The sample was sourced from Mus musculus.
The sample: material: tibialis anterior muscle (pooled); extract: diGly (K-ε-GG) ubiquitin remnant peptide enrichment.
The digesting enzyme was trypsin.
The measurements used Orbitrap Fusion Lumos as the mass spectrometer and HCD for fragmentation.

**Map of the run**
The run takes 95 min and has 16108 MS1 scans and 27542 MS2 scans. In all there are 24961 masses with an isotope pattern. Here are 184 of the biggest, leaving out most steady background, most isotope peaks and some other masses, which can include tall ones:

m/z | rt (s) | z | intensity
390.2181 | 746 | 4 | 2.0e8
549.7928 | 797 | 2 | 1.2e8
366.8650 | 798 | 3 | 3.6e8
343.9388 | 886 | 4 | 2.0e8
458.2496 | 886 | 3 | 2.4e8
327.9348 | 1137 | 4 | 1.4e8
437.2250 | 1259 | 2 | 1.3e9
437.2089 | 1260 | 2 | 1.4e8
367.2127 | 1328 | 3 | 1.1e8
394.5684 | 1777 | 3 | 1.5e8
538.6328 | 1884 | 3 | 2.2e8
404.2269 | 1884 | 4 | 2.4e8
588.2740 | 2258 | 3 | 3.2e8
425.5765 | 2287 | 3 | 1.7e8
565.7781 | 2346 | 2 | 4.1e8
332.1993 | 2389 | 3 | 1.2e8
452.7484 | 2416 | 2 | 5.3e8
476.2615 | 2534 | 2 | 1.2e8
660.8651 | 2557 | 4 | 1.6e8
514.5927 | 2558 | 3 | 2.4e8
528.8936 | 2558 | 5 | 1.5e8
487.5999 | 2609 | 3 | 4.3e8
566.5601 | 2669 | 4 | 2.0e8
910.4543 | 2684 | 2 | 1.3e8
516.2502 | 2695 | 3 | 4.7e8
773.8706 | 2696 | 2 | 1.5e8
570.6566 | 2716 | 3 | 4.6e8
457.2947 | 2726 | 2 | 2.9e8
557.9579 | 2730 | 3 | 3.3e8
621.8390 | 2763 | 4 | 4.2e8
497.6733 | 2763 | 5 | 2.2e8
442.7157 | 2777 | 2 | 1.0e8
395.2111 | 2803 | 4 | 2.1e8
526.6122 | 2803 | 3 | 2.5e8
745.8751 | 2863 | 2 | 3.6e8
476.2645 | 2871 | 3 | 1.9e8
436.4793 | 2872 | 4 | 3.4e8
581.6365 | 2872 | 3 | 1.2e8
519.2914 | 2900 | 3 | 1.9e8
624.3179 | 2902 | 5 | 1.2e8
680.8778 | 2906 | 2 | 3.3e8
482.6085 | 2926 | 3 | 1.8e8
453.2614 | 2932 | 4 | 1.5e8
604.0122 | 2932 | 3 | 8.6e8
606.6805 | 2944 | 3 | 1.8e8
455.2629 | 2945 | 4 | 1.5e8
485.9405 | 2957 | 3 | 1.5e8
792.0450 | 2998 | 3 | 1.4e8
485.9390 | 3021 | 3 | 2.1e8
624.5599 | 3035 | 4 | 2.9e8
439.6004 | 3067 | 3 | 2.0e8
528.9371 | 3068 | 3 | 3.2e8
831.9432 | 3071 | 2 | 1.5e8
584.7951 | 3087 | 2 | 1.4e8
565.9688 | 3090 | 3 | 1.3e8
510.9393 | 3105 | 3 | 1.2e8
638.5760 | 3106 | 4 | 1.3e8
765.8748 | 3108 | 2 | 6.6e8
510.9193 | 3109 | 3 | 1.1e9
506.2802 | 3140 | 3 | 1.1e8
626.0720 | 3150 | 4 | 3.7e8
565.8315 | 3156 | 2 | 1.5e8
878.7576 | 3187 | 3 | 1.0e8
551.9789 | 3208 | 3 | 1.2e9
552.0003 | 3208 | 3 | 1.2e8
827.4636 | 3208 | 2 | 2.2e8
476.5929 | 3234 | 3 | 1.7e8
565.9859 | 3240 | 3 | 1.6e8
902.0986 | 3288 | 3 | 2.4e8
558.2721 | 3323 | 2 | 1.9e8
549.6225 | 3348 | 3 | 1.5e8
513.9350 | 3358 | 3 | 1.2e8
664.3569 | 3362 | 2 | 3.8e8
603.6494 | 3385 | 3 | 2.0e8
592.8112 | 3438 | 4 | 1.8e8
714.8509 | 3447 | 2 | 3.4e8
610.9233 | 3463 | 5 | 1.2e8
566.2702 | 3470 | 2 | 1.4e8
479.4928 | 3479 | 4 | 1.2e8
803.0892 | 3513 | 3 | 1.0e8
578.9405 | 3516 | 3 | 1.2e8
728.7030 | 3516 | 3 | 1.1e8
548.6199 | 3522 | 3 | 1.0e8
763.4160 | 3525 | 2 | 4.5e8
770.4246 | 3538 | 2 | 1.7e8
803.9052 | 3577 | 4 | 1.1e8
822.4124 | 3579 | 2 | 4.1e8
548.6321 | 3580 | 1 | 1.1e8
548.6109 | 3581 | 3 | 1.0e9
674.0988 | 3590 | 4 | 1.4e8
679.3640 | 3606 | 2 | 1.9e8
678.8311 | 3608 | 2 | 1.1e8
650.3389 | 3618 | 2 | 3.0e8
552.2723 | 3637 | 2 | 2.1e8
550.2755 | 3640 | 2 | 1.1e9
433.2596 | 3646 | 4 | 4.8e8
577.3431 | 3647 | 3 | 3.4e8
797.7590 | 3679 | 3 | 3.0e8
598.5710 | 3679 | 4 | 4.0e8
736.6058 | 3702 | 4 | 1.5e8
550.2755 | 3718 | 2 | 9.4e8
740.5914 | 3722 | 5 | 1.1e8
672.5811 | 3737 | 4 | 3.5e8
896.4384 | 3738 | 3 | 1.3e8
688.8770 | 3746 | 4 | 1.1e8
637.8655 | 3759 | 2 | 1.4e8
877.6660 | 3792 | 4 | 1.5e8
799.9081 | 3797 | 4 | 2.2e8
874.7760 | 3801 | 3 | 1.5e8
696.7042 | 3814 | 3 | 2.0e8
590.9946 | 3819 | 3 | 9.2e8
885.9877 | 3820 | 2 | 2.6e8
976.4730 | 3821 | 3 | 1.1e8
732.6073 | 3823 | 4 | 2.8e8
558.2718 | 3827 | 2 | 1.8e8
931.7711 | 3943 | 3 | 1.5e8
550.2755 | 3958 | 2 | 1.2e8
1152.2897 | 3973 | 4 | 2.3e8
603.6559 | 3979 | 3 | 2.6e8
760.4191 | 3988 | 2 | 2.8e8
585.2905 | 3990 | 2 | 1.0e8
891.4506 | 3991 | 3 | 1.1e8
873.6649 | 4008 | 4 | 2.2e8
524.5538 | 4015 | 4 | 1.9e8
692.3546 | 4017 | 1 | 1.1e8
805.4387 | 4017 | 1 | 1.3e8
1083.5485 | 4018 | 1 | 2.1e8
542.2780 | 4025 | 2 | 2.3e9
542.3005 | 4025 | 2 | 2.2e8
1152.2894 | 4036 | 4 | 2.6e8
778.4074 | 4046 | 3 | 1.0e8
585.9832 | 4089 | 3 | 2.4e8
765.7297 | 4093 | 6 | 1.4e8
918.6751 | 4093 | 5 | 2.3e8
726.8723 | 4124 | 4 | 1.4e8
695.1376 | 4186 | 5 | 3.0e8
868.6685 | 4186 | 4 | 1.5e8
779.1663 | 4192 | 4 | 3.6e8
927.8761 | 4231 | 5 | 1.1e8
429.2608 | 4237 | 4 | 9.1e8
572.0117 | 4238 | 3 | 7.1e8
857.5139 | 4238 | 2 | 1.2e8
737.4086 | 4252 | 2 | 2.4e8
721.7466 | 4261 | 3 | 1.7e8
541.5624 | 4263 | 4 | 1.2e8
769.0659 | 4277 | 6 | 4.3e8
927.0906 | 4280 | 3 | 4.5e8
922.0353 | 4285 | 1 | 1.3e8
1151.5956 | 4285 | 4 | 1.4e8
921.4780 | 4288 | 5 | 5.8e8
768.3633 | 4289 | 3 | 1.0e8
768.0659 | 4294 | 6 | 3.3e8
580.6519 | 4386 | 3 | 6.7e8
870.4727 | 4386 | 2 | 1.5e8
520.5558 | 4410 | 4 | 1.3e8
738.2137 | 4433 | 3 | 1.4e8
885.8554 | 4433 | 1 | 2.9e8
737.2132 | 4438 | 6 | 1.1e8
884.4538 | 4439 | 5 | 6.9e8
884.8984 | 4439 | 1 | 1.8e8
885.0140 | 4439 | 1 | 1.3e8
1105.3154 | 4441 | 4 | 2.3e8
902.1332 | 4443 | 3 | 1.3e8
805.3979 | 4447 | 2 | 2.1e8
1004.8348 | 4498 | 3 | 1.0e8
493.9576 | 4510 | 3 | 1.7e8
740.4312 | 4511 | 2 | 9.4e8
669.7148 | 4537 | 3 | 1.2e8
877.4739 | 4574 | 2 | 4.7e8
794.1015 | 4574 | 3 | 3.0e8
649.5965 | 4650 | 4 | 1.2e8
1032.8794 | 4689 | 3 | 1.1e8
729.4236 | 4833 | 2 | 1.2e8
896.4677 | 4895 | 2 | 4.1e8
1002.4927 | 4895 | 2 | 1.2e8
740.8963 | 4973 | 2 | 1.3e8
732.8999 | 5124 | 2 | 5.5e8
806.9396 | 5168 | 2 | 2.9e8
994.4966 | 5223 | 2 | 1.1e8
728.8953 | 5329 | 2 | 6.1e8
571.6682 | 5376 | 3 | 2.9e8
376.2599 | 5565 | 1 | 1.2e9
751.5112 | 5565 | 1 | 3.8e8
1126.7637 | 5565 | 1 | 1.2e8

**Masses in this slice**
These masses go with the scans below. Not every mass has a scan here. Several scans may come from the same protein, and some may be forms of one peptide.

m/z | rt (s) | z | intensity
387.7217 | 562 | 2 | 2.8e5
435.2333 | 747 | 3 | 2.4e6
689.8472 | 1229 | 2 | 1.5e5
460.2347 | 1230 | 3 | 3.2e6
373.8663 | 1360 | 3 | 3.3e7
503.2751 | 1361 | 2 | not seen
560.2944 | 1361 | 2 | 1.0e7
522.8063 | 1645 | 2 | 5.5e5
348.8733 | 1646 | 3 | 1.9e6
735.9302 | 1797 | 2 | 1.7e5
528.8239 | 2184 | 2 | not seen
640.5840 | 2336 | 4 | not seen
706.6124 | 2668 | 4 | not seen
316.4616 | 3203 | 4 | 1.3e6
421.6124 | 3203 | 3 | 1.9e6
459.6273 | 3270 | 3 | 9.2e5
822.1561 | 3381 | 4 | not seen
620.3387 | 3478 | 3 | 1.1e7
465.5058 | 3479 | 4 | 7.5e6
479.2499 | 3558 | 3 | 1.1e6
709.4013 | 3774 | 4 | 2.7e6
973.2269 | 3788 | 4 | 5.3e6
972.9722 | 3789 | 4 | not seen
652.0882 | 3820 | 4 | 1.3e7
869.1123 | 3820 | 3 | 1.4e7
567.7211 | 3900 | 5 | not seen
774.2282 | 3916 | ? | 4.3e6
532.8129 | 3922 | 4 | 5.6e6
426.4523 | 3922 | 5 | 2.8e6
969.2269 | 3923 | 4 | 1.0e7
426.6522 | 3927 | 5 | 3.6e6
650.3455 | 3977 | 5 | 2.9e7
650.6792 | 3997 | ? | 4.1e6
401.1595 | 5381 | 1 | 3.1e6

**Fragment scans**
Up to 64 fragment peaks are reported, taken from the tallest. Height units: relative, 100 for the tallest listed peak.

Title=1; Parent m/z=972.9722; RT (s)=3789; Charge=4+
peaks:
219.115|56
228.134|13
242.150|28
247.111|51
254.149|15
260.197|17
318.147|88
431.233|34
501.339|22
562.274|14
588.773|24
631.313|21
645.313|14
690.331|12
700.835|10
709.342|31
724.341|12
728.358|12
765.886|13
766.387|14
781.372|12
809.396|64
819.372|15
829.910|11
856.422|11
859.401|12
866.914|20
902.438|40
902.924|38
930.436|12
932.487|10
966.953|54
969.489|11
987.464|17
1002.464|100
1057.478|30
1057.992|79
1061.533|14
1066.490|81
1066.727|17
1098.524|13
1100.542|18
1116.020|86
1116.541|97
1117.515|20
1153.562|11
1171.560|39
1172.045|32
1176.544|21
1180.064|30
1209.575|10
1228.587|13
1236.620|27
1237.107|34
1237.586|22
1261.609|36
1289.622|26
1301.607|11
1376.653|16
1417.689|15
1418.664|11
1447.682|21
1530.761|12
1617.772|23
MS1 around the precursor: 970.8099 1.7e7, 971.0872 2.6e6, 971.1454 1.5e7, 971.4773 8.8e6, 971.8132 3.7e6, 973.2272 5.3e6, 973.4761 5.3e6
Peptide: M[Oxidation]VALMQEKNDLQLQVQAEADGLADAEERC[Carbamidomethyl]DQLIK - very high, 99%
Matched peaks:
219.115	a2
228.134	internal QV
242.150	internal LQ
247.111	b2
254.149	b3-CH4SO
260.197	y2
318.147	b3
431.233	b4
501.339	y4
562.274	b5
588.773	b10(2+)
631.313	y10(2+)
645.313	b11(2+)
690.331	b6
700.835	b12-NH3(2+)
709.342	b12(2+)
724.341	y12(2+)
765.886	b13(2+)
766.387	b13(2+) iso1
809.396	y14(2+)
819.372	b7
829.910	b14(2+)
866.914	y15(2+)
902.438	y16(2+)
930.436	b8-NH3
932.487	y7
966.953	y17(2+)
1002.464	y18(2+)
1057.478	y19-H2O(2+)
1057.992	y19-NH3(2+)
1066.490	y19(2+)
1116.020	y20(2+)
1153.562	y30(3+)
1171.560	y21-NH3(2+)
1176.544	b10
1180.064	y21(2+)
1236.620	y22(2+)
1261.609	y10
1289.622	b11
1376.653	y11
1417.689	b12
1447.682	y12
1530.761	b13
1617.772	y14

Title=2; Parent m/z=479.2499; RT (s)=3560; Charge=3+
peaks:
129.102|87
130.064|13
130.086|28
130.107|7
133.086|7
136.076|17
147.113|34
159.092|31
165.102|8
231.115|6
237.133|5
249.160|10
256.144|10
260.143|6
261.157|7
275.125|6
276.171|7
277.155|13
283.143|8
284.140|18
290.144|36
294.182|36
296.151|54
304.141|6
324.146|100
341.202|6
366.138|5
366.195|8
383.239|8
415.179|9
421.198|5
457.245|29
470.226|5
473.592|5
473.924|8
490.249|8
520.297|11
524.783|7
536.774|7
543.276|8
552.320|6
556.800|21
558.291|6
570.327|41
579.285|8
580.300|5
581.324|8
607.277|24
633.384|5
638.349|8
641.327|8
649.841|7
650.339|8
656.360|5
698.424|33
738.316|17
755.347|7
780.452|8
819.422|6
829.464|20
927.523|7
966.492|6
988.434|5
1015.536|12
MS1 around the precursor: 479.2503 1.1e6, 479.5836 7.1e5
Peptide: HWPWMKLYFK - very high, 99%
Matched peaks:
129.102	y1-H2O
130.086	y1-NH3
130.107	y1-H2O iso1
136.076	immonium Y
147.113	y1
159.092	immonium W
256.144	internal WP-CO
260.143	internal MK
276.171	y2-H2O
277.155	y2-NH3
284.140	internal WP
294.182	y2
296.151	a2
304.141	b4(2+)
324.146	b2
341.202	y5-NH3(2+)
415.179	internal PWM
421.198	b3
457.245	y3
490.249	b7(2+)
543.276	internal PWMK
552.320	y4-H2O
556.800	y8(2+)
570.327	y4
579.285	a4
607.277	b4
641.327	y9-NH3(2+)
649.841	y9(2+)
650.339	y9(2+) iso1
656.360	internal PWMKL
698.424	y5
738.316	b5
819.422	internal PWMKLY
829.464	y6
1015.536	y7

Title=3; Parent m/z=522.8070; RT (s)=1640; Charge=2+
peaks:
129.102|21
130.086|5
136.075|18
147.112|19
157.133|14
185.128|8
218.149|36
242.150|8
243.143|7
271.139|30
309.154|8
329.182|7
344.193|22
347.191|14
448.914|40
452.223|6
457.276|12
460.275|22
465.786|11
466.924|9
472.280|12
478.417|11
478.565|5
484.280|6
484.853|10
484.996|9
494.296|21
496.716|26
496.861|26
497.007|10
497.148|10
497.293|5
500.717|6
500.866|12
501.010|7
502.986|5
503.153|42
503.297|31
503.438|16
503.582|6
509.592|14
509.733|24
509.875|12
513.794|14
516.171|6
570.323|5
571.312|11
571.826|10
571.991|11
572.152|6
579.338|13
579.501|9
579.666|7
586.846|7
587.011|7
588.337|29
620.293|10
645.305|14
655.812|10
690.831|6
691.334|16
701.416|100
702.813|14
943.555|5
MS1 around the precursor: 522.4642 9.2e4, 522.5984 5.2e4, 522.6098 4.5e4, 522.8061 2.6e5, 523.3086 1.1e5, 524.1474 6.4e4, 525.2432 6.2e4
Peptide: TK[GG]IQLEAK - very high, 99%
Matched peaks:
129.102	y1-H2O
130.086	y1-NH3
147.112	y1
218.149	y2
329.182	y3-H2O
344.193	b2
347.191	y3
457.276	b3
460.275	y4
472.280	y7(2+)
513.794	precursor-H2O(2+)
570.323	y5-H2O
571.312	y5-NH3
588.337	y5
701.416	y6
943.555	y7

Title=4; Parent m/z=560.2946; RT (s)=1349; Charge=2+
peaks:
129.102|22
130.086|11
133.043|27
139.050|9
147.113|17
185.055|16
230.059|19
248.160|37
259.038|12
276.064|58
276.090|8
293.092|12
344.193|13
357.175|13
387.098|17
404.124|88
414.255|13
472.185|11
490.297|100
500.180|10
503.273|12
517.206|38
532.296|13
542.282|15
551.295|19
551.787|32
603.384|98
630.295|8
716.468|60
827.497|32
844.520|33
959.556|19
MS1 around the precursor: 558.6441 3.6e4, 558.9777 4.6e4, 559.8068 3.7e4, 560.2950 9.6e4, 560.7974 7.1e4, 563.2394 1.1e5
Peptide: C[Carbamidomethyl]DQLIK[GG]TK - very high, 99%
Matched peaks:
129.102	y1-H2O
130.086	y1-NH3
133.043	a1
147.113	y1
248.160	y2
276.064	b2
344.193	internal K[GG]T
357.175	internal DQL
387.098	b3-NH3
404.124	b3
414.255	y6-NH3(2+)
490.297	y3
500.180	b4-NH3
517.206	b4
551.295	precursor-H2O(2+)
551.787	precursor-NH3(2+)
603.384	y4
630.295	b5
716.468	y5
827.497	y6-NH3
844.520	y6
959.556	y7

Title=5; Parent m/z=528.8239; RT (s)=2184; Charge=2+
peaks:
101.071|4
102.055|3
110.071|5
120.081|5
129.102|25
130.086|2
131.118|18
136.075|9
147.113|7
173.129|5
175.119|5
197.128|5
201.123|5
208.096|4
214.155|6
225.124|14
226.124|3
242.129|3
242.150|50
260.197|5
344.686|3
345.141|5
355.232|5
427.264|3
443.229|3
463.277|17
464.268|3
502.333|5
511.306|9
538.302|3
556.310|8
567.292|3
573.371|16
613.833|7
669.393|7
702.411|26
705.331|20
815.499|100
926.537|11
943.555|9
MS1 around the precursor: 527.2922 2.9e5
Peptide: IQLEAK[GG]IK - very high, 99%
Matched peaks:
101.071	immonium Q
102.055	immonium E
129.102	y1-H2O
130.086	y1-NH3
147.113	y1
214.155	a2
225.124	b2-NH3
242.150	b2
260.197	y2
355.232	b3
427.264	internal AK[GG]I
463.277	y7-H2O(2+)
502.333	y3
556.310	internal LEAK[GG]
573.371	y4
702.411	y5
815.499	y6
926.537	y7-NH3
943.555	y7

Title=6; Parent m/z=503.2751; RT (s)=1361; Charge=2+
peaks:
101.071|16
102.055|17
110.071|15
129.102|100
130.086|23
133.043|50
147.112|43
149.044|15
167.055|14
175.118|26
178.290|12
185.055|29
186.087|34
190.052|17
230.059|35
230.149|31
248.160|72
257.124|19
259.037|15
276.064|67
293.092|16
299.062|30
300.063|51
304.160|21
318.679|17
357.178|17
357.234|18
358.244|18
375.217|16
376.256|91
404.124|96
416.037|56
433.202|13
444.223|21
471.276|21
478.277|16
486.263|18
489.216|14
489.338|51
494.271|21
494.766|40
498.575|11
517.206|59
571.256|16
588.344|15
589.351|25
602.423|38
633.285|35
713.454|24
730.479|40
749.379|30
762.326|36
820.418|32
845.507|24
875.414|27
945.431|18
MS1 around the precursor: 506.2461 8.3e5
Against scan 4, the neutral mass is about 114.04 Da lighter. Shared peaks include that scan's b2, b3, b4, y1 and y2. Shifted by that mass: scan 4's y3 to 376.256, y4 to 489.338, y5 to 602.423, y6 to 730.479, y7 to 845.507.
Peptide: C[Carbamidomethyl]DQLIKTK - very high, 99%
Matched peaks:
101.071	immonium Q
129.102	y1-H2O
130.086	y1-NH3
133.043	a1
147.112	y1
230.149	y2-H2O
248.160	y2
276.064	b2
357.178	internal DQL
357.234	y6-NH3(2+)
358.244	y3-H2O
376.256	y3
404.124	b3
489.338	y4
494.271	precursor-H2O(2+)
517.206	b4
602.423	y5
713.454	y6-NH3
730.479	y6
845.507	y7
Likely co-fragmented peptide: KIQHELEEAEER (3+, m/z 504.25): y1 175.118, y2 304.160, y3 433.202, y5 633.285, y6 762.326, y7 875.414

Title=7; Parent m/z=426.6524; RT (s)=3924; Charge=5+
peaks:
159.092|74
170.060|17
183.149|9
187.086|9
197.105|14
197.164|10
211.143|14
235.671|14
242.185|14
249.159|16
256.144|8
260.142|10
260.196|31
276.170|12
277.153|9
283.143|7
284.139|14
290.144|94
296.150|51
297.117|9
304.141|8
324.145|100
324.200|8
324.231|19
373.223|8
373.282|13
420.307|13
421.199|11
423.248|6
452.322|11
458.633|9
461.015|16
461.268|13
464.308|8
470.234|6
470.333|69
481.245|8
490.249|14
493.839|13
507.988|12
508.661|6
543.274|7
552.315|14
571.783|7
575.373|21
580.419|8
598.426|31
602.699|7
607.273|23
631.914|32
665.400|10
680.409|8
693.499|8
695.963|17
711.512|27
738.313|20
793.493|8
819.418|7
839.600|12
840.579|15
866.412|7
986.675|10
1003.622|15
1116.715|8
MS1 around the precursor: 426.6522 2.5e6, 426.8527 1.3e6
Peptide: HWPWMKLYFKIKPLLK as its M+1 isotope - very high, 99%
Matched peaks:
159.092	immonium W
183.149	internal PL-CO
211.143	internal PL
235.671	y4(2+)
242.185	y2-H2O
249.159	internal LY-CO
256.144	internal WP-CO
260.142	internal MK
260.196	y2
276.170	internal FK
277.153	internal LY
284.139	internal WP
296.150	a2
304.141	b4(2+)
324.145	b2
373.282	y3
420.307	y7(2+)
421.199	b3
452.322	y4-H2O
464.308	y11(3+)
470.333	y4
481.245	b7-H2O(2+)
490.249	b7(2+)
493.839	y8(2+)
507.988	y12(3+)
543.274	internal PWMK
552.315	internal KLYF
571.783	b8(2+)
575.373	y9(2+)
598.426	y5
607.273	b4
631.914	y10(2+)
695.963	y11(2+)
711.512	y6
738.313	b5
819.418	internal PWMKLY
839.600	y7
866.412	b6
986.675	y8

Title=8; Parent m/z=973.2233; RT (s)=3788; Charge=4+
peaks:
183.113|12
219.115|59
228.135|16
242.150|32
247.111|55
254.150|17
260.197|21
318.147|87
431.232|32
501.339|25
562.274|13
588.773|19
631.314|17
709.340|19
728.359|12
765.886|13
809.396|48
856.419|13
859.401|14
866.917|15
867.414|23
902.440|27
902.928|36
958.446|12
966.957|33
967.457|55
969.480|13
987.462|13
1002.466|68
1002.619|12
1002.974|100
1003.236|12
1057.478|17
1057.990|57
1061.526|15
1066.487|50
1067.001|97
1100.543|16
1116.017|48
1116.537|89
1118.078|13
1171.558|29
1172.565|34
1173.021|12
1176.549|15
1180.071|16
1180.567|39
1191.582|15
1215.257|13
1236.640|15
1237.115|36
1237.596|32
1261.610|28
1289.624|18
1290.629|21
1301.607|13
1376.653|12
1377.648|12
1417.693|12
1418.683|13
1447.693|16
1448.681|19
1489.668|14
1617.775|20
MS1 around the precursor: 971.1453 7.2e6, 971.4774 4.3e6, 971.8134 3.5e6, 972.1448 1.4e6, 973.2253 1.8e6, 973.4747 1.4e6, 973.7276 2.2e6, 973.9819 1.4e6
Against scan 1, this peptide measures about 1.00 Da heavier. The peaks in common include scan 1's y11, y12, y14, y14(2+), y15(2+), y16(2+), y17(2+) and y18(2+). Shifted by that mass, divided by the ion's charge: that scan's y19(2+) to 1067.001, y20(2+) to 1116.537, y21(2+) to 1180.567, y22(2+) to 1237.115.
Peptide: M[Oxidation]VALMQEKNDLQLQVQ[Deamidated]AEADGLADAEERC[Carbamidomethyl]DQLIK - low, 55%; or M[Oxidation]VALMQEKNDLQLQVQAEADGLADAEERC[Carbamidomethyl]DQLIK as its M+1 isotope - very low, 25%; or M[Oxidation]VALMQEKNDLQLQ[Deamidated]VQAEADGLADAEERC[Carbamidomethyl]DQLIK - very low, 10%
Matched peaks under the best match:
183.113	b2-CH4SO
219.115	a2
228.135	internal QV
242.150	internal LQ
247.111	b2
254.150	b3-CH4SO
260.197	y2
318.147	b3
431.232	b4
501.339	y4
562.274	b5
588.773	b10(2+)
631.314	y10(2+)
709.340	b12(2+)
765.886	b13(2+)
809.396	y14(2+)
866.917	y15(2+)
867.414	y15(2+) iso1
902.440	y16(2+)
958.446	y17-NH3(2+)
966.957	y17(2+)
967.457	y17(2+) iso1
1002.466	y18(2+)
1002.974	y18(2+) iso1
1057.990	y19-H2O(2+)
1061.526	b9
1067.001	y19(2+)
1116.537	y20(2+)
1171.558	y21-H2O(2+)
1172.565	y9-H2O
1176.549	b10
1180.567	y21(2+)
1191.582	y31(3+)
1215.257	y32(3+)
1237.115	y22(2+)
1261.610	y10
1289.624	b11
1290.629	b11 iso1
1376.653	y11
1377.648	y11 iso1
1417.693	b12
1447.693	y12
1617.775	y14

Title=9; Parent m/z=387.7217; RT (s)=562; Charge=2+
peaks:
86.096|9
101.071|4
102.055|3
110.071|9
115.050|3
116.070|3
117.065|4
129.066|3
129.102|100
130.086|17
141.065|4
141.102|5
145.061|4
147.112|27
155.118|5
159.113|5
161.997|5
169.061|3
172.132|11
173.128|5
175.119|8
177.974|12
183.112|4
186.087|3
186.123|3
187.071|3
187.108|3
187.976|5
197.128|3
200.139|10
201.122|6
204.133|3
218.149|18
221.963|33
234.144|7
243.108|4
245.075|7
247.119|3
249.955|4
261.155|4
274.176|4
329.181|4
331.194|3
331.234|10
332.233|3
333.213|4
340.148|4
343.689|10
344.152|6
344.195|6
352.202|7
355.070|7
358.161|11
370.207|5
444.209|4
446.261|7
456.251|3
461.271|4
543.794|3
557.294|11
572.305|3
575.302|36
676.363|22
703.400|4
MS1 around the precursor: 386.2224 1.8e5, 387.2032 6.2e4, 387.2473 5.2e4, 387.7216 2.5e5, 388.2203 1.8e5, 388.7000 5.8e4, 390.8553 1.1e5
Peptide: AKEDLAK - very high, 99%
Matched peaks:
86.096	immonium L/I
102.055	immonium E
129.102	y1-H2O
130.086	y1-NH3
147.112	y1
183.112	b2-NH3
200.139	b2
201.122	y2-NH3
218.149	y2
329.181	b3
331.234	y3
340.148	internal EDL-H2O
343.689	y6-NH3(2+)
352.202	y6(2+)
358.161	internal EDL
444.209	b4
446.261	y4
557.294	b5
575.302	y5
703.400	y6

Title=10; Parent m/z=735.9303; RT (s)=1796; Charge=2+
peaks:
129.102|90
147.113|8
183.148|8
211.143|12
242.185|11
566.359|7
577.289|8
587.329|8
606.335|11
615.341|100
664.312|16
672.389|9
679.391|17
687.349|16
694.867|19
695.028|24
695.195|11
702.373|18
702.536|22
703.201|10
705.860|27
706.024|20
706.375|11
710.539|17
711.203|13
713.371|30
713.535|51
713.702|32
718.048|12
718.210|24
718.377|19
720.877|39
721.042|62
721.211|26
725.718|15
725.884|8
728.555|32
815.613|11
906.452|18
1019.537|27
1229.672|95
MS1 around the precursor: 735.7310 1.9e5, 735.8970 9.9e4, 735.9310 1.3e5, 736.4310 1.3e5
Peptide: IKPLLK[GG]SAETEK - very high, 99%
Matched peaks:
129.102	y1-H2O
147.113	y1
242.185	b2
606.335	y10-H2O(2+)
615.341	y10(2+)
664.312	y6
679.391	y11(2+)
906.452	y7
1019.537	y8
1229.672	y10

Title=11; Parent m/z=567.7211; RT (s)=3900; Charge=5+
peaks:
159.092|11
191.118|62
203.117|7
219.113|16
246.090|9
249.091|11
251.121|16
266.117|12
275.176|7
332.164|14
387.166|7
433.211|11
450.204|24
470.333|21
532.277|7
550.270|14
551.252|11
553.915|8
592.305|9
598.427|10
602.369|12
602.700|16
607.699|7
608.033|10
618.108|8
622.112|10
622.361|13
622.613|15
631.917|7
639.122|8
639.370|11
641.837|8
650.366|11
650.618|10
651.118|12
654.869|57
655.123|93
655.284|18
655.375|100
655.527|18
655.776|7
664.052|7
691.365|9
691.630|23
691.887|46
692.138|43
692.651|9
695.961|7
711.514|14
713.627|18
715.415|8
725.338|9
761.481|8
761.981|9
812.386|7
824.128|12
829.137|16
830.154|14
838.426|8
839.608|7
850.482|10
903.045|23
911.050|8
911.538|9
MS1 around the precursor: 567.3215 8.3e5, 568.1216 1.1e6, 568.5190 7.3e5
Peptide: AFM[Oxidation]NVKHWPWMKLYFKIKPLLK - moderate, 70%; or AFMNVKHWPWM[Oxidation]KLYFKIKPLLK - very low, 15%
Matched peaks under the best match:
159.092	immonium W
191.118	a2
219.113	b2
470.333	y4
598.427	y5
602.369	y14(3+)
602.700	y14(3+) iso1
631.917	y10(2+)
695.961	y11(2+)
711.514	y6
761.481	y12(2+)
761.981	y12(2+) iso1
839.608	y7
903.045	y14(2+)

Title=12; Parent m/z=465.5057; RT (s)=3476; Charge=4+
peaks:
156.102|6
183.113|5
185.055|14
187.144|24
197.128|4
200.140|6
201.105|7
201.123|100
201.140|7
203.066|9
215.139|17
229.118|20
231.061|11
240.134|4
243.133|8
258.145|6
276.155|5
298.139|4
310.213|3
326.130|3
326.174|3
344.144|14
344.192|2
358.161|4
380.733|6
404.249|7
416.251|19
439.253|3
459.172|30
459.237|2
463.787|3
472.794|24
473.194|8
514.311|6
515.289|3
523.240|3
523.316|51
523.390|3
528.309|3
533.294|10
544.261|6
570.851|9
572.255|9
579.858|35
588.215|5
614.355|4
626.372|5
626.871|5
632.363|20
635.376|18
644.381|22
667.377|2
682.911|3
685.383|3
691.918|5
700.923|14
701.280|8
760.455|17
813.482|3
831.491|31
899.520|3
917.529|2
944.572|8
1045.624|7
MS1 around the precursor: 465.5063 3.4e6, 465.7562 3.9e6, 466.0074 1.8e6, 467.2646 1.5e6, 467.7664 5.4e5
Peptide: DIDDLELTLAKVEKEK - very high, 99%
Matched peaks:
187.144	internal LT-CO
197.128	internal LT-H2O
200.140	internal AK
201.123	a2
203.066	internal DD-CO
215.139	internal LT
229.118	b2
231.061	internal DD
243.133	internal LE
258.145	y2-H2O
276.155	y2
326.130	b3-H2O
344.144	b3
358.161	internal DLE
380.733	y6(2+)
404.249	y3
416.251	y7(2+)
459.172	b4
463.787	y8-H2O(2+)
472.794	y8(2+)
514.311	y9-H2O(2+)
523.316	y9(2+)
533.294	y4
544.261	a5
570.851	y10-H2O(2+)
572.255	b5
579.858	y10(2+)
614.355	y5-H2O
632.363	y5
635.376	y11-H2O(2+)
644.381	y11(2+)
691.918	y12-H2O(2+)
700.923	y12(2+)
760.455	y6
813.482	y7-H2O
831.491	y7
944.572	y8
1045.624	y9

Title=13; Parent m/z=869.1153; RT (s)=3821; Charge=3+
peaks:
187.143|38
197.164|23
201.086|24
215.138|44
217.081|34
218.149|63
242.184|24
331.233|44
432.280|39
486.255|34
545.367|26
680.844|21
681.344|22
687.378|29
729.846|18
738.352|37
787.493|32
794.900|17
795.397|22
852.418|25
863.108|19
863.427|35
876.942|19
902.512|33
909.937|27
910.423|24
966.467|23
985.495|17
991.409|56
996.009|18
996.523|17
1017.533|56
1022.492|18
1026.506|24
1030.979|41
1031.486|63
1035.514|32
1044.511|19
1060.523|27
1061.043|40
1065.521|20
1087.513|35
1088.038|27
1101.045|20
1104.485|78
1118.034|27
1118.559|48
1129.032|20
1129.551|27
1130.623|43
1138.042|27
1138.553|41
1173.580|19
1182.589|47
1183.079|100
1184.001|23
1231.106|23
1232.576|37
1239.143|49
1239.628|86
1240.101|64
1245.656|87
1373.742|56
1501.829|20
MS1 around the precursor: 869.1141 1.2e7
Peptide: KLEDEC[Carbamidomethyl]SELKKDIDDLELTLAK - very high, 99%
Matched peaks:
187.143	internal LT-CO
215.138	internal LT
217.081	internal SE
218.149	y2
242.184	b2
331.233	y3
432.280	y4
486.255	b4
545.367	y5
680.844	b11(2+)
681.344	b11(2+) iso1
687.378	y12(2+)
729.846	b12-NH3(2+)
738.352	b12(2+)
787.493	y7
794.900	b13(2+)
795.397	b13(2+) iso1
852.418	b14(2+)
863.108	precursor-H2O(3+)
863.427	precursor-NH3(3+)
902.512	y8
909.937	b15(2+)
966.467	b16(2+)
991.409	b8
996.009	y17(2+)
1017.533	y9
1022.492	b17-NH3(2+)
1030.979	b17(2+)
1031.486	b17(2+) iso1
1060.523	y18(2+)
1087.513	b18(2+)
1104.485	b9
1129.032	b19-H2O(2+)
1129.551	b19-NH3(2+)
1130.623	y10
1138.042	b19(2+)
1138.553	b19(2+) iso1
1173.580	y20-H2O(2+)
1182.589	y20(2+)
1232.576	b10
1239.143	y21(2+)
1245.656	y11
1373.742	y12
1501.829	y13

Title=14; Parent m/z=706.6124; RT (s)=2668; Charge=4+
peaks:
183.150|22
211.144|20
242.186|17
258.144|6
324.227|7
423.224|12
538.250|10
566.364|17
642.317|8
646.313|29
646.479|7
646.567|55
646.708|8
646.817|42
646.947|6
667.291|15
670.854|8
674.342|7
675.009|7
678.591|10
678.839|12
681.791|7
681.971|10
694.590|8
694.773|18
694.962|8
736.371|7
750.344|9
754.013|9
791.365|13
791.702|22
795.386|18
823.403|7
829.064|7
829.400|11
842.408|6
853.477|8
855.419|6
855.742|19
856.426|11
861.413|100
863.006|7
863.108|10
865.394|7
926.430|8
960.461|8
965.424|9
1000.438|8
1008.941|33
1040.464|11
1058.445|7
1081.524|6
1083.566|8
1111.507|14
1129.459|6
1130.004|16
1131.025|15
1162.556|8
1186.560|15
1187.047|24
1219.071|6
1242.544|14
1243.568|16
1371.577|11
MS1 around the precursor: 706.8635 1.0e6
Peptide: IKPLLK[GG]SAETEKEMANMKEDFEK - high, 95%
Matched peaks:
242.186	b2
258.144	y2-H2O
324.227	internal PLL
423.224	y3
538.250	y4
566.364	internal PLLK[GG]
646.313	y21(4+)
646.567	y21(4+) iso1
646.817	y21(4+) iso2
667.291	y5
750.344	y12(2+)
791.365	y19(3+)
791.702	y19(3+) iso1
795.386	y6
829.064	y20(3+)
829.400	y20(3+) iso1
861.413	y21(3+)
865.394	y14(2+)
926.430	y7
965.424	y16(2+)
1000.438	y17-NH3(2+)
1008.941	y17(2+)
1040.464	y8
1111.507	y9
1130.004	y18(2+)
1186.560	y19(2+)
1242.544	y10
1371.577	y11

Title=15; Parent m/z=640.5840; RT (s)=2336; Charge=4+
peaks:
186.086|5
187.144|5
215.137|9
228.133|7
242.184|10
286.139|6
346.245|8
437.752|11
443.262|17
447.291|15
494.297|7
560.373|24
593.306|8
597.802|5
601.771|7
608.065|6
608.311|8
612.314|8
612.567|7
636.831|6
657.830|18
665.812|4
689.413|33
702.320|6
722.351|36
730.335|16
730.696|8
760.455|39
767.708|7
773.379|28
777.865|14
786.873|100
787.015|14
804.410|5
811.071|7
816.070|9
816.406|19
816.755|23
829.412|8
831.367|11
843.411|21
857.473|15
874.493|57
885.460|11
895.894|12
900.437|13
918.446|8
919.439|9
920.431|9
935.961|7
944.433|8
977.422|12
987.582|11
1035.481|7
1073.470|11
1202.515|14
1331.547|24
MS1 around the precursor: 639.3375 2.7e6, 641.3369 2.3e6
Peptide: IKELTERAEDEEEINAELTAKK - very high, 99%
Matched peaks:
186.086	internal NA
187.144	internal LT-CO
215.137	internal LT
228.133	internal IN
242.184	b2
346.245	y3
437.752	y8(2+)
447.291	y4
494.297	y9(2+)
560.373	y5
593.306	b10(2+)
612.314	y21(4+)
612.567	y21(4+) iso1
657.830	b11(2+)
689.413	y6
722.351	b12(2+)
760.455	y7
773.379	y20(3+)
777.865	b13-H2O(2+)
786.873	b13(2+)
816.070	y21(3+)
816.406	y21(3+) iso1
843.411	b14(2+)
857.473	y8-NH3
874.493	y8
900.437	b15(2+)
935.961	b16(2+)
987.582	y9

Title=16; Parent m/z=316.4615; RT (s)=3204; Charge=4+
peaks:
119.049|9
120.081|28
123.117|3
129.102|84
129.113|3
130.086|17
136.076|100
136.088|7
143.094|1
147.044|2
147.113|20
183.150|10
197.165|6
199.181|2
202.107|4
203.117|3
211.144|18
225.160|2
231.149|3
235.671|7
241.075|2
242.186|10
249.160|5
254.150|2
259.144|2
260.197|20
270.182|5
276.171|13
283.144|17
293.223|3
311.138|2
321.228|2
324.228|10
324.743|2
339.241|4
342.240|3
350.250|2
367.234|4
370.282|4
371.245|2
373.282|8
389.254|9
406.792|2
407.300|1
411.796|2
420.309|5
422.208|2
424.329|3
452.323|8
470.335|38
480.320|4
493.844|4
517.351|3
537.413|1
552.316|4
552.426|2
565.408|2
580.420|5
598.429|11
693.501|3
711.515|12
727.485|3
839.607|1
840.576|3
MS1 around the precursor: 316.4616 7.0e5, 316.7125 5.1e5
Peptide: LYFKIKPLLK - very high, 99%
Matched peaks:
120.081	immonium F
129.102	y1-H2O
130.086	y1-NH3
136.076	immonium Y
147.113	y1
183.150	internal PL-CO
211.144	internal PL
235.671	y4(2+)
242.186	y2-H2O
249.160	a2
259.144	b2-H2O
260.197	y2
276.171	internal FK
283.144	internal YF-CO
311.138	internal YF
324.228	internal PLL
339.241	internal IKP
370.282	internal KIK
373.282	y3
389.254	internal FKI
411.796	y7-NH3(2+)
420.309	y7(2+)
452.323	y4-H2O
470.335	y4
493.844	y8(2+)
517.351	internal FKIK
552.316	b4
598.429	y5
711.515	y6
839.607	y7

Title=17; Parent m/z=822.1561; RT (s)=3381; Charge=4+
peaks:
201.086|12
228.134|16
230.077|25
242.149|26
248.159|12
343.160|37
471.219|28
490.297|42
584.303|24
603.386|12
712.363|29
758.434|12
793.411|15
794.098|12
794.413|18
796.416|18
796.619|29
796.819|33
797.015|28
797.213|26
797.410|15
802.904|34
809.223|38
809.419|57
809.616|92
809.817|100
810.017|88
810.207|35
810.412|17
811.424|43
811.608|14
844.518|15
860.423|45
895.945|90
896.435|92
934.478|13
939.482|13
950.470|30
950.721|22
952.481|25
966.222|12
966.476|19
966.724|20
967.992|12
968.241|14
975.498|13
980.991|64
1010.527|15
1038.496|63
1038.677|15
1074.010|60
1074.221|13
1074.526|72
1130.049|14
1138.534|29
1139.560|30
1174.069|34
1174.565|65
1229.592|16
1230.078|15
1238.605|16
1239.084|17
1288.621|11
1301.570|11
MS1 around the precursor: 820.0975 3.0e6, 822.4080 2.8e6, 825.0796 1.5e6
Compared with scan 4, the neutral mass is about 2166.02 Da heavier. Recurring here: that scan's y2, y3, y4 and y6.
Peptide: NDLQLQVQAEADGLADAEERC[Carbamidomethyl]DQLIK[GG]TK - very high, 99%
Matched peaks:
201.086	internal AE
228.134	internal QV
230.077	b2
242.149	internal LQ
248.159	y2
343.160	b3
471.219	b4
490.297	y3
584.303	b5
603.386	y4
712.363	b6
793.411	b7-H2O
794.413	b7-NH3
802.904	y12(2+)
811.424	b7
844.518	y6
860.423	y13(2+)
895.945	y14(2+)
939.482	b8
952.481	y15(2+)
980.991	y16(2+)
1010.527	b9
1038.496	y17(2+)
1074.010	y18(2+)
1130.049	y19-NH3(2+)
1138.534	y19(2+)
1139.560	b10
1174.069	y20(2+)
1174.565	y20(2+) iso1
1229.592	y21-NH3(2+)

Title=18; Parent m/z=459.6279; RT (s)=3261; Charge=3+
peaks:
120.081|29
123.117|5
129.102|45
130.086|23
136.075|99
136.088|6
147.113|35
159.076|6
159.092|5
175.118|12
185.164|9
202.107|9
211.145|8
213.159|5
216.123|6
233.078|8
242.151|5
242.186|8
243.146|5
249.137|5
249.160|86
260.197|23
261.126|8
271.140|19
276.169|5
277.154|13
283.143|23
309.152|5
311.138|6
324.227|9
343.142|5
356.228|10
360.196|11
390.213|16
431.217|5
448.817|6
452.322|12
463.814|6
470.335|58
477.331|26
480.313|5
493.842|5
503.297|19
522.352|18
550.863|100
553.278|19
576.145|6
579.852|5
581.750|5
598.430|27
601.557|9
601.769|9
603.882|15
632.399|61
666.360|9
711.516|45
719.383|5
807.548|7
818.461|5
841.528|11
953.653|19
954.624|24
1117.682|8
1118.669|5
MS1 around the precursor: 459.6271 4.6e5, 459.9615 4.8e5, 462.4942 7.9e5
Compared with scan 16, the neutral mass is about 114.04 Da heavier. Recurring here: that scan's y1, y2, y4, y5 and y6. Moved by the same mass, divided by the ion's charge: that scan's b4 to 666.360, y7 to 953.653, y7(2+) to 477.331, y8(2+) to 550.863.
Peptide: LYFK[GG]IKPLLK - very high, 99%
Matched peaks:
120.081	immonium F
129.102	y1-H2O
130.086	y1-NH3
136.075	immonium Y
147.113	y1
211.145	internal PL
242.186	y2-H2O
249.160	a2
260.197	y2
277.154	b2
283.143	internal YF-CO
311.138	internal YF
324.227	internal PLL
356.228	internal K[GG]I
390.213	internal FK[GG]
452.322	y4-H2O
470.335	y4
477.331	y7(2+)
503.297	internal FK[GG]I
550.863	y8(2+)
553.278	internal YFK[GG]
598.430	y5
632.399	y9(2+)
666.360	b4
711.516	y6
953.653	y7
1117.682	b8

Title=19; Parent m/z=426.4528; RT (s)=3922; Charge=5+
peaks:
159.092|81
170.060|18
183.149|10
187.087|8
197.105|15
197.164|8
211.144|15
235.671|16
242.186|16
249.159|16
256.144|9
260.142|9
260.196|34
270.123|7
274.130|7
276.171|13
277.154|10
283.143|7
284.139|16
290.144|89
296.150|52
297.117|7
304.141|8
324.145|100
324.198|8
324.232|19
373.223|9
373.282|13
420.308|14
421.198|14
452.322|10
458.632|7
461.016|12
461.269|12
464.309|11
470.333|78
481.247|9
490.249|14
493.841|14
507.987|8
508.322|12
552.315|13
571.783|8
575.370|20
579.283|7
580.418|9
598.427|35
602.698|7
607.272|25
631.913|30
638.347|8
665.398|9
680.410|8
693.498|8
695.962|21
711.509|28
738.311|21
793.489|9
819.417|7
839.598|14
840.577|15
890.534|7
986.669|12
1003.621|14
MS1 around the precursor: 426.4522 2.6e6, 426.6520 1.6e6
Against scan 2, this peptide measures about 692.50 Da heavier. Recurring here: scan 2's b2, b3, b4, b4(2+), b5 and b7(2+). Shifted by that mass: that scan's y1 to 839.598 (y7 here), y2 to 986.669 (y8 here).
Peptide: HWPWMKLYFKIKPLLK - very high, 99%
Matched peaks:
159.092	immonium W
183.149	internal PL-CO
211.144	internal PL
235.671	y4(2+)
242.186	y2-H2O
249.159	internal LY-CO
256.144	internal WP-CO
260.142	internal MK
260.196	y2
276.171	internal FK
277.154	internal LY
284.139	internal WP
296.150	a2
304.141	b4(2+)
324.145	b2
373.223	internal MKL
373.282	y3
420.308	y7(2+)
421.198	b3
452.322	y4-H2O
464.309	y11(3+)
470.333	y4
481.247	b7-H2O(2+)
490.249	b7(2+)
493.841	y8(2+)
507.987	y12(3+)
508.322	y12(3+) iso1
552.315	internal KLYF
571.783	b8(2+)
575.370	y9(2+)
579.283	a4
598.427	y5
607.272	b4
631.913	y10(2+)
695.962	y11(2+)
711.509	y6
738.311	b5
819.417	internal PWMKLY
839.598	y7
986.669	y8

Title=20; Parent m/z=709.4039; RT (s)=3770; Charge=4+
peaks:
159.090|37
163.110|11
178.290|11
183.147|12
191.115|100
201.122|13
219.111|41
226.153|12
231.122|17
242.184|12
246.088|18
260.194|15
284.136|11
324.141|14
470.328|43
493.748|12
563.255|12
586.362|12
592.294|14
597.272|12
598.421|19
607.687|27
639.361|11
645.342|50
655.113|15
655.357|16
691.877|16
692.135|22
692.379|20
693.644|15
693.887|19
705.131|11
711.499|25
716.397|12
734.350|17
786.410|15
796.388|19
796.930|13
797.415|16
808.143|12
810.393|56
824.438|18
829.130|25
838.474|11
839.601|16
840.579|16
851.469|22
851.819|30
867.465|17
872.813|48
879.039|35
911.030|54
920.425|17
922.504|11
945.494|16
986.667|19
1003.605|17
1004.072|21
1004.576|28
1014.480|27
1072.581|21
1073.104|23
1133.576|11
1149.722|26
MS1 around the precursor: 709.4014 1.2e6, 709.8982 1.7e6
Compared with scan 19, this peptide measures about 706.36 Da heavier. The peaks in common include that scan's y2, y4, y5, y6, y7 and y8.
Peptide: AFMNVKHWPWM[Oxidation]KLYFKIKPLLK - high, 90%
Matched peaks:
159.090	immonium W
191.115	a2
219.111	b2
226.153	internal KP
242.184	y2-H2O
246.088	internal MN
260.194	y2
284.136	internal WP
324.141	internal HW
470.328	y4
563.255	b5
598.421	y5
607.687	y14(3+)
705.131	precursor-NH3(4+)
711.499	y6
810.393	b7-H2O
829.130	y19(3+)
839.601	y7
872.813	y20(3+)
879.039	y14-CH4SO(2+)
911.030	y14(2+)
986.667	y8
1004.072	y15(2+)
1004.576	y15(2+) iso1
1014.480	b8
1072.581	y16(2+)
1149.722	y9

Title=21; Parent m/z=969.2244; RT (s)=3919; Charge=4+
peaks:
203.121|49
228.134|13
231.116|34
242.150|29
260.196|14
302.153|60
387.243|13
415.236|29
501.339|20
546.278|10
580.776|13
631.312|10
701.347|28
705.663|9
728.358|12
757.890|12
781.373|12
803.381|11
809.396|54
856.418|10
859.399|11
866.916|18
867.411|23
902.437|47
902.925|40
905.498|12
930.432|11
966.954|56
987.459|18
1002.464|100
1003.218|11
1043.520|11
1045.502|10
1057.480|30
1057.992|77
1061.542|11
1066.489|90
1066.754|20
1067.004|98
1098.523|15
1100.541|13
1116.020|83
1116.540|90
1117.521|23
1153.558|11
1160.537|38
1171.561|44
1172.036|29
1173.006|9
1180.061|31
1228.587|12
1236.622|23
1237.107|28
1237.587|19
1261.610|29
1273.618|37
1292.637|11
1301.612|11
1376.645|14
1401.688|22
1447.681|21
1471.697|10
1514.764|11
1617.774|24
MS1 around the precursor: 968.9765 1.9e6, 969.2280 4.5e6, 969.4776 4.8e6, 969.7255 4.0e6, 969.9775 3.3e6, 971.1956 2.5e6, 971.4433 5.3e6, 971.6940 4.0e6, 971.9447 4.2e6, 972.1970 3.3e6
Peptide: MVALMQEKNDLQLQVQAEADGLADAEERC[Carbamidomethyl]DQLIK as its M+1 isotope - high, 85%; or another sequence or form - very low, 15%
Matched peaks:
203.121	a2
228.134	internal QV
231.116	b2
242.150	internal LQ
260.196	y2
302.153	b3
387.243	a4
415.236	b4
501.339	y4
546.278	b5
580.776	b10(2+)
631.312	y10(2+)
701.347	b12(2+)
757.890	b13(2+)
803.381	b7
809.396	y14(2+)
866.916	y15(2+)
867.411	y23(3+)
902.437	y16(2+)
966.954	y17(2+)
1002.464	y18(2+)
1043.520	y8-H2O
1045.502	b9
1057.480	y19-H2O(2+)
1057.992	y19-NH3(2+)
1061.542	y8
1066.489	y19(2+)
1116.020	y20(2+)
1153.558	y30(3+)
1160.537	b10
1171.561	y21-NH3(2+)
1180.061	y21(2+)
1236.622	y22(2+)
1261.610	y10
1273.618	b11
1376.645	y11
1401.688	b12
1447.681	y12
1471.697	y26(2+)
1514.764	b13
1617.774	y14

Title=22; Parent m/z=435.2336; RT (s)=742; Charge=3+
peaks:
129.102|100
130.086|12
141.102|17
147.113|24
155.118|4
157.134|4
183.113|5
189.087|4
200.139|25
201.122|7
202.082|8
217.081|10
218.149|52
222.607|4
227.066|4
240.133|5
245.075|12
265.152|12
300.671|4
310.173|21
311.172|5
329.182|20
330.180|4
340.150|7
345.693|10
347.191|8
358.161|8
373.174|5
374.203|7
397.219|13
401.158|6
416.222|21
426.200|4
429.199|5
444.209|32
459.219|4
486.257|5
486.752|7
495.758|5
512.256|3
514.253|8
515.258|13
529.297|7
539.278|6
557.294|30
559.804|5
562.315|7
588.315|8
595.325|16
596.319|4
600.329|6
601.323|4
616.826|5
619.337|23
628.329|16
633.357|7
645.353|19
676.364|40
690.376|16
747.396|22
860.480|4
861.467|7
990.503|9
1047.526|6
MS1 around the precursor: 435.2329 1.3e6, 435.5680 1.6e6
Against scan 9, this peptide measures about 529.25 Da heavier. The peaks in common include that scan's b2, b3, b4, b5, y1 and y2. Shifted by that mass, divided by the ion's charge: scan 9's y3 to 860.480 (y7 here), y6(2+) to 616.826 (y10(2+) here).
Peptide: AKEDLAK[GG]SEAK - very high, 99%
Matched peaks:
129.102	y1-H2O
130.086	y1-NH3
147.113	y1
183.113	b2-NH3
189.087	internal SE-CO
200.139	b2
201.122	y2-NH3
217.081	internal SE
218.149	y2
222.607	b4(2+)
227.066	internal ED-H2O
245.075	internal ED
311.172	b3-H2O
329.182	b3
340.150	internal EDL-H2O
347.191	y3
358.161	internal EDL
373.174	internal KED
374.203	y6(2+)
426.200	b4-H2O
429.199	internal EDLA
444.209	b4
459.219	internal K[GG]SE
486.257	internal KEDL
529.297	a5
539.278	b5-H2O
557.294	b5
616.826	y10(2+)
628.329	b6
676.364	y5
747.396	y6
860.480	y7

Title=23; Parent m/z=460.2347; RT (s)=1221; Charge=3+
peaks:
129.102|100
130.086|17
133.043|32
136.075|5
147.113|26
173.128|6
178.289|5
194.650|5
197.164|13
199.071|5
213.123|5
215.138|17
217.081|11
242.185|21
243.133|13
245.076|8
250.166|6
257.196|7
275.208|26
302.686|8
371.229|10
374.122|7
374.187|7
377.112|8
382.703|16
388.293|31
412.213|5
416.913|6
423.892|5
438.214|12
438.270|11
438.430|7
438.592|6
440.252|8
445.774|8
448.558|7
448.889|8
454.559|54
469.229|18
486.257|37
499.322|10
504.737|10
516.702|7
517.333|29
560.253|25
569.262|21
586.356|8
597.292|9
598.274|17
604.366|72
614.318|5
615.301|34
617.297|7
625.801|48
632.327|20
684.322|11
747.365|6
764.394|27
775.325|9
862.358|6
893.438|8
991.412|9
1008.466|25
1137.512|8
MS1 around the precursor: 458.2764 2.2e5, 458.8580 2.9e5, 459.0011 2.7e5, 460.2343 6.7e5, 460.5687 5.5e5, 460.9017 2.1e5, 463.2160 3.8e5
Relative to scan 13, the neutral mass is about 1226.64 Da lighter. Recurring here: that scan's b2, b4 and b8. Shifted by that mass, divided by the ion's charge: that scan's y20(2+) to 569.262 (y9(2+) here).
Peptide: KLEDEC[Carbamidomethyl]SELKK - very high, 99%
Matched peaks:
129.102	y1-H2O
130.086	y1-NH3
133.043	immonium C(cam)
147.113	y1
194.650	y3(2+)
199.071	internal SE-H2O
215.138	internal LE-CO
217.081	internal SE
242.185	b2
243.133	internal LE
245.076	internal ED
250.166	y4-H2O(2+)
257.196	y2-H2O
275.208	y2
302.686	y5(2+)
371.229	b3
374.122	internal EDE
374.187	y6-NH3(2+)
377.112	internal EC[Carbamidomethyl]S
382.703	y6(2+)
388.293	y3
438.214	y7-H2O(2+)
454.559	precursor-NH3(3+)
469.229	b4-NH3
486.257	b4
499.322	y4-H2O
504.737	y8(2+)
517.333	y4
560.253	y9-H2O(2+)
569.262	y9(2+)
586.356	y5-H2O
597.292	b5-H2O
598.274	b5-NH3
604.366	y5
615.301	b5
625.801	y10(2+)
747.365	y6-NH3
764.394	y6
775.325	b6
862.358	b7
893.438	y7
991.412	b8
1008.466	y8
1137.512	y9

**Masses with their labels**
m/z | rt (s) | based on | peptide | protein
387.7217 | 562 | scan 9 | AKEDLAK | Myh4 (or a close relative)
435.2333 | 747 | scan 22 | AKEDLAK[GG]SEAK | Myh4
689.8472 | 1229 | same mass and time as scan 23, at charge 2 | KLEDEC[Carbamidomethyl]SELKK | Myh4 (or a close relative)
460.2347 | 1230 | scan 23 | KLEDEC[Carbamidomethyl]SELKK | Myh4 (or a close relative)
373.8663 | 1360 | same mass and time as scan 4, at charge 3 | C[Carbamidomethyl]DQLIK[GG]TK | Myh4 (or a close relative)
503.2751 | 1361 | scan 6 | C[Carbamidomethyl]DQLIKTK | Myh4 (or a close relative)
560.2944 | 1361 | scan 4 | C[Carbamidomethyl]DQLIK[GG]TK | Myh4 (or a close relative)
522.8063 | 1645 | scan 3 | TK[GG]IQLEAK | Myh4 (or a close relative)
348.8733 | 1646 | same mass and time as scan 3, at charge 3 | TK[GG]IQLEAK | Myh4 (or a close relative)
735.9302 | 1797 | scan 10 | IKPLLK[GG]SAETEK | Myh4 (or a close relative)
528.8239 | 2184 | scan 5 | IQLEAK[GG]IK | Myh4 (or a close relative)
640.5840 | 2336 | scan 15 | IKELTERAEDEEEINAELTAKK | Myh4
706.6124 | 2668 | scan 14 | IKPLLK[GG]SAETEKEMANMKEDFEK | Myh4
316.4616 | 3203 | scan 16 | LYFKIKPLLK | Myh4 (or a close relative)
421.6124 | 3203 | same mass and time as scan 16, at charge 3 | LYFKIKPLLK | Myh4 (or a close relative)
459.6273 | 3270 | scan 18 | LYFK[GG]IKPLLK | Myh4 (or a close relative)
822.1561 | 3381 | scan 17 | NDLQLQVQAEADGLADAEERC[Carbamidomethyl]DQLIK[GG]TK | Myh4
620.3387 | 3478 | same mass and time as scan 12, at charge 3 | DIDDLELTLAKVEKEK | Myh4 (or a close relative)
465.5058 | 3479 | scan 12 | DIDDLELTLAKVEKEK | Myh4 (or a close relative)
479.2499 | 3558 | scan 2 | HWPWMKLYFK | Myh4 (or a close relative)
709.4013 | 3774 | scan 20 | AFMNVKHWPWM[Oxidation]KLYFKIKPLLK | Myh4 (or a close relative)
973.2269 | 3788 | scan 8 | M[Oxidation]VALMQEKNDLQLQVQ[Deamidated]AEADGLADAEERC[Carbamidomethyl]DQLIK (modification uncertain) | Myh4
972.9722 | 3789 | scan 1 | M[Oxidation]VALMQEKNDLQLQVQAEADGLADAEERC[Carbamidomethyl]DQLIK | Myh4
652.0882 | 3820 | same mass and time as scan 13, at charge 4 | KLEDEC[Carbamidomethyl]SELKKDIDDLELTLAK | Myh4 (or a close relative)
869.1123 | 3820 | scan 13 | KLEDEC[Carbamidomethyl]SELKKDIDDLELTLAK | Myh4 (or a close relative)
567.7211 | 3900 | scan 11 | AFM[Oxidation]NVKHWPWMKLYFKIKPLLK (site uncertain) | Myh4 (or a close relative)
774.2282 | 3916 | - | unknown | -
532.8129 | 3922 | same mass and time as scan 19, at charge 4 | HWPWMKLYFKIKPLLK | Myh4 (or a close relative)
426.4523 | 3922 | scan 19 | HWPWMKLYFKIKPLLK | Myh4 (or a close relative)
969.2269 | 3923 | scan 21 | MVALMQEKNDLQLQVQAEADGLADAEERC[Carbamidomethyl]DQLIK as its M+1 isotope | Myh4
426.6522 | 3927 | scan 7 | HWPWMKLYFKIKPLLK as its M+1 isotope | Myh4 (or a close relative)
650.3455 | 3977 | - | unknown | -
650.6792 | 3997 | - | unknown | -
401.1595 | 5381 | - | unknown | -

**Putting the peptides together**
- Scans 1, 2, 3, 4, 5, 6, 7, 8, 9, 10, 11, 12, 13, 14, 15, 16, 17, 18, 19, 20, 21, 22 and 23: 17 peptides of Myosin-4 (Myh4, Q5SX39). These scans cover residues 824-873, 881-944 and 946-972 of its 1939 residues. 12 of the peptides could also come from a close relative.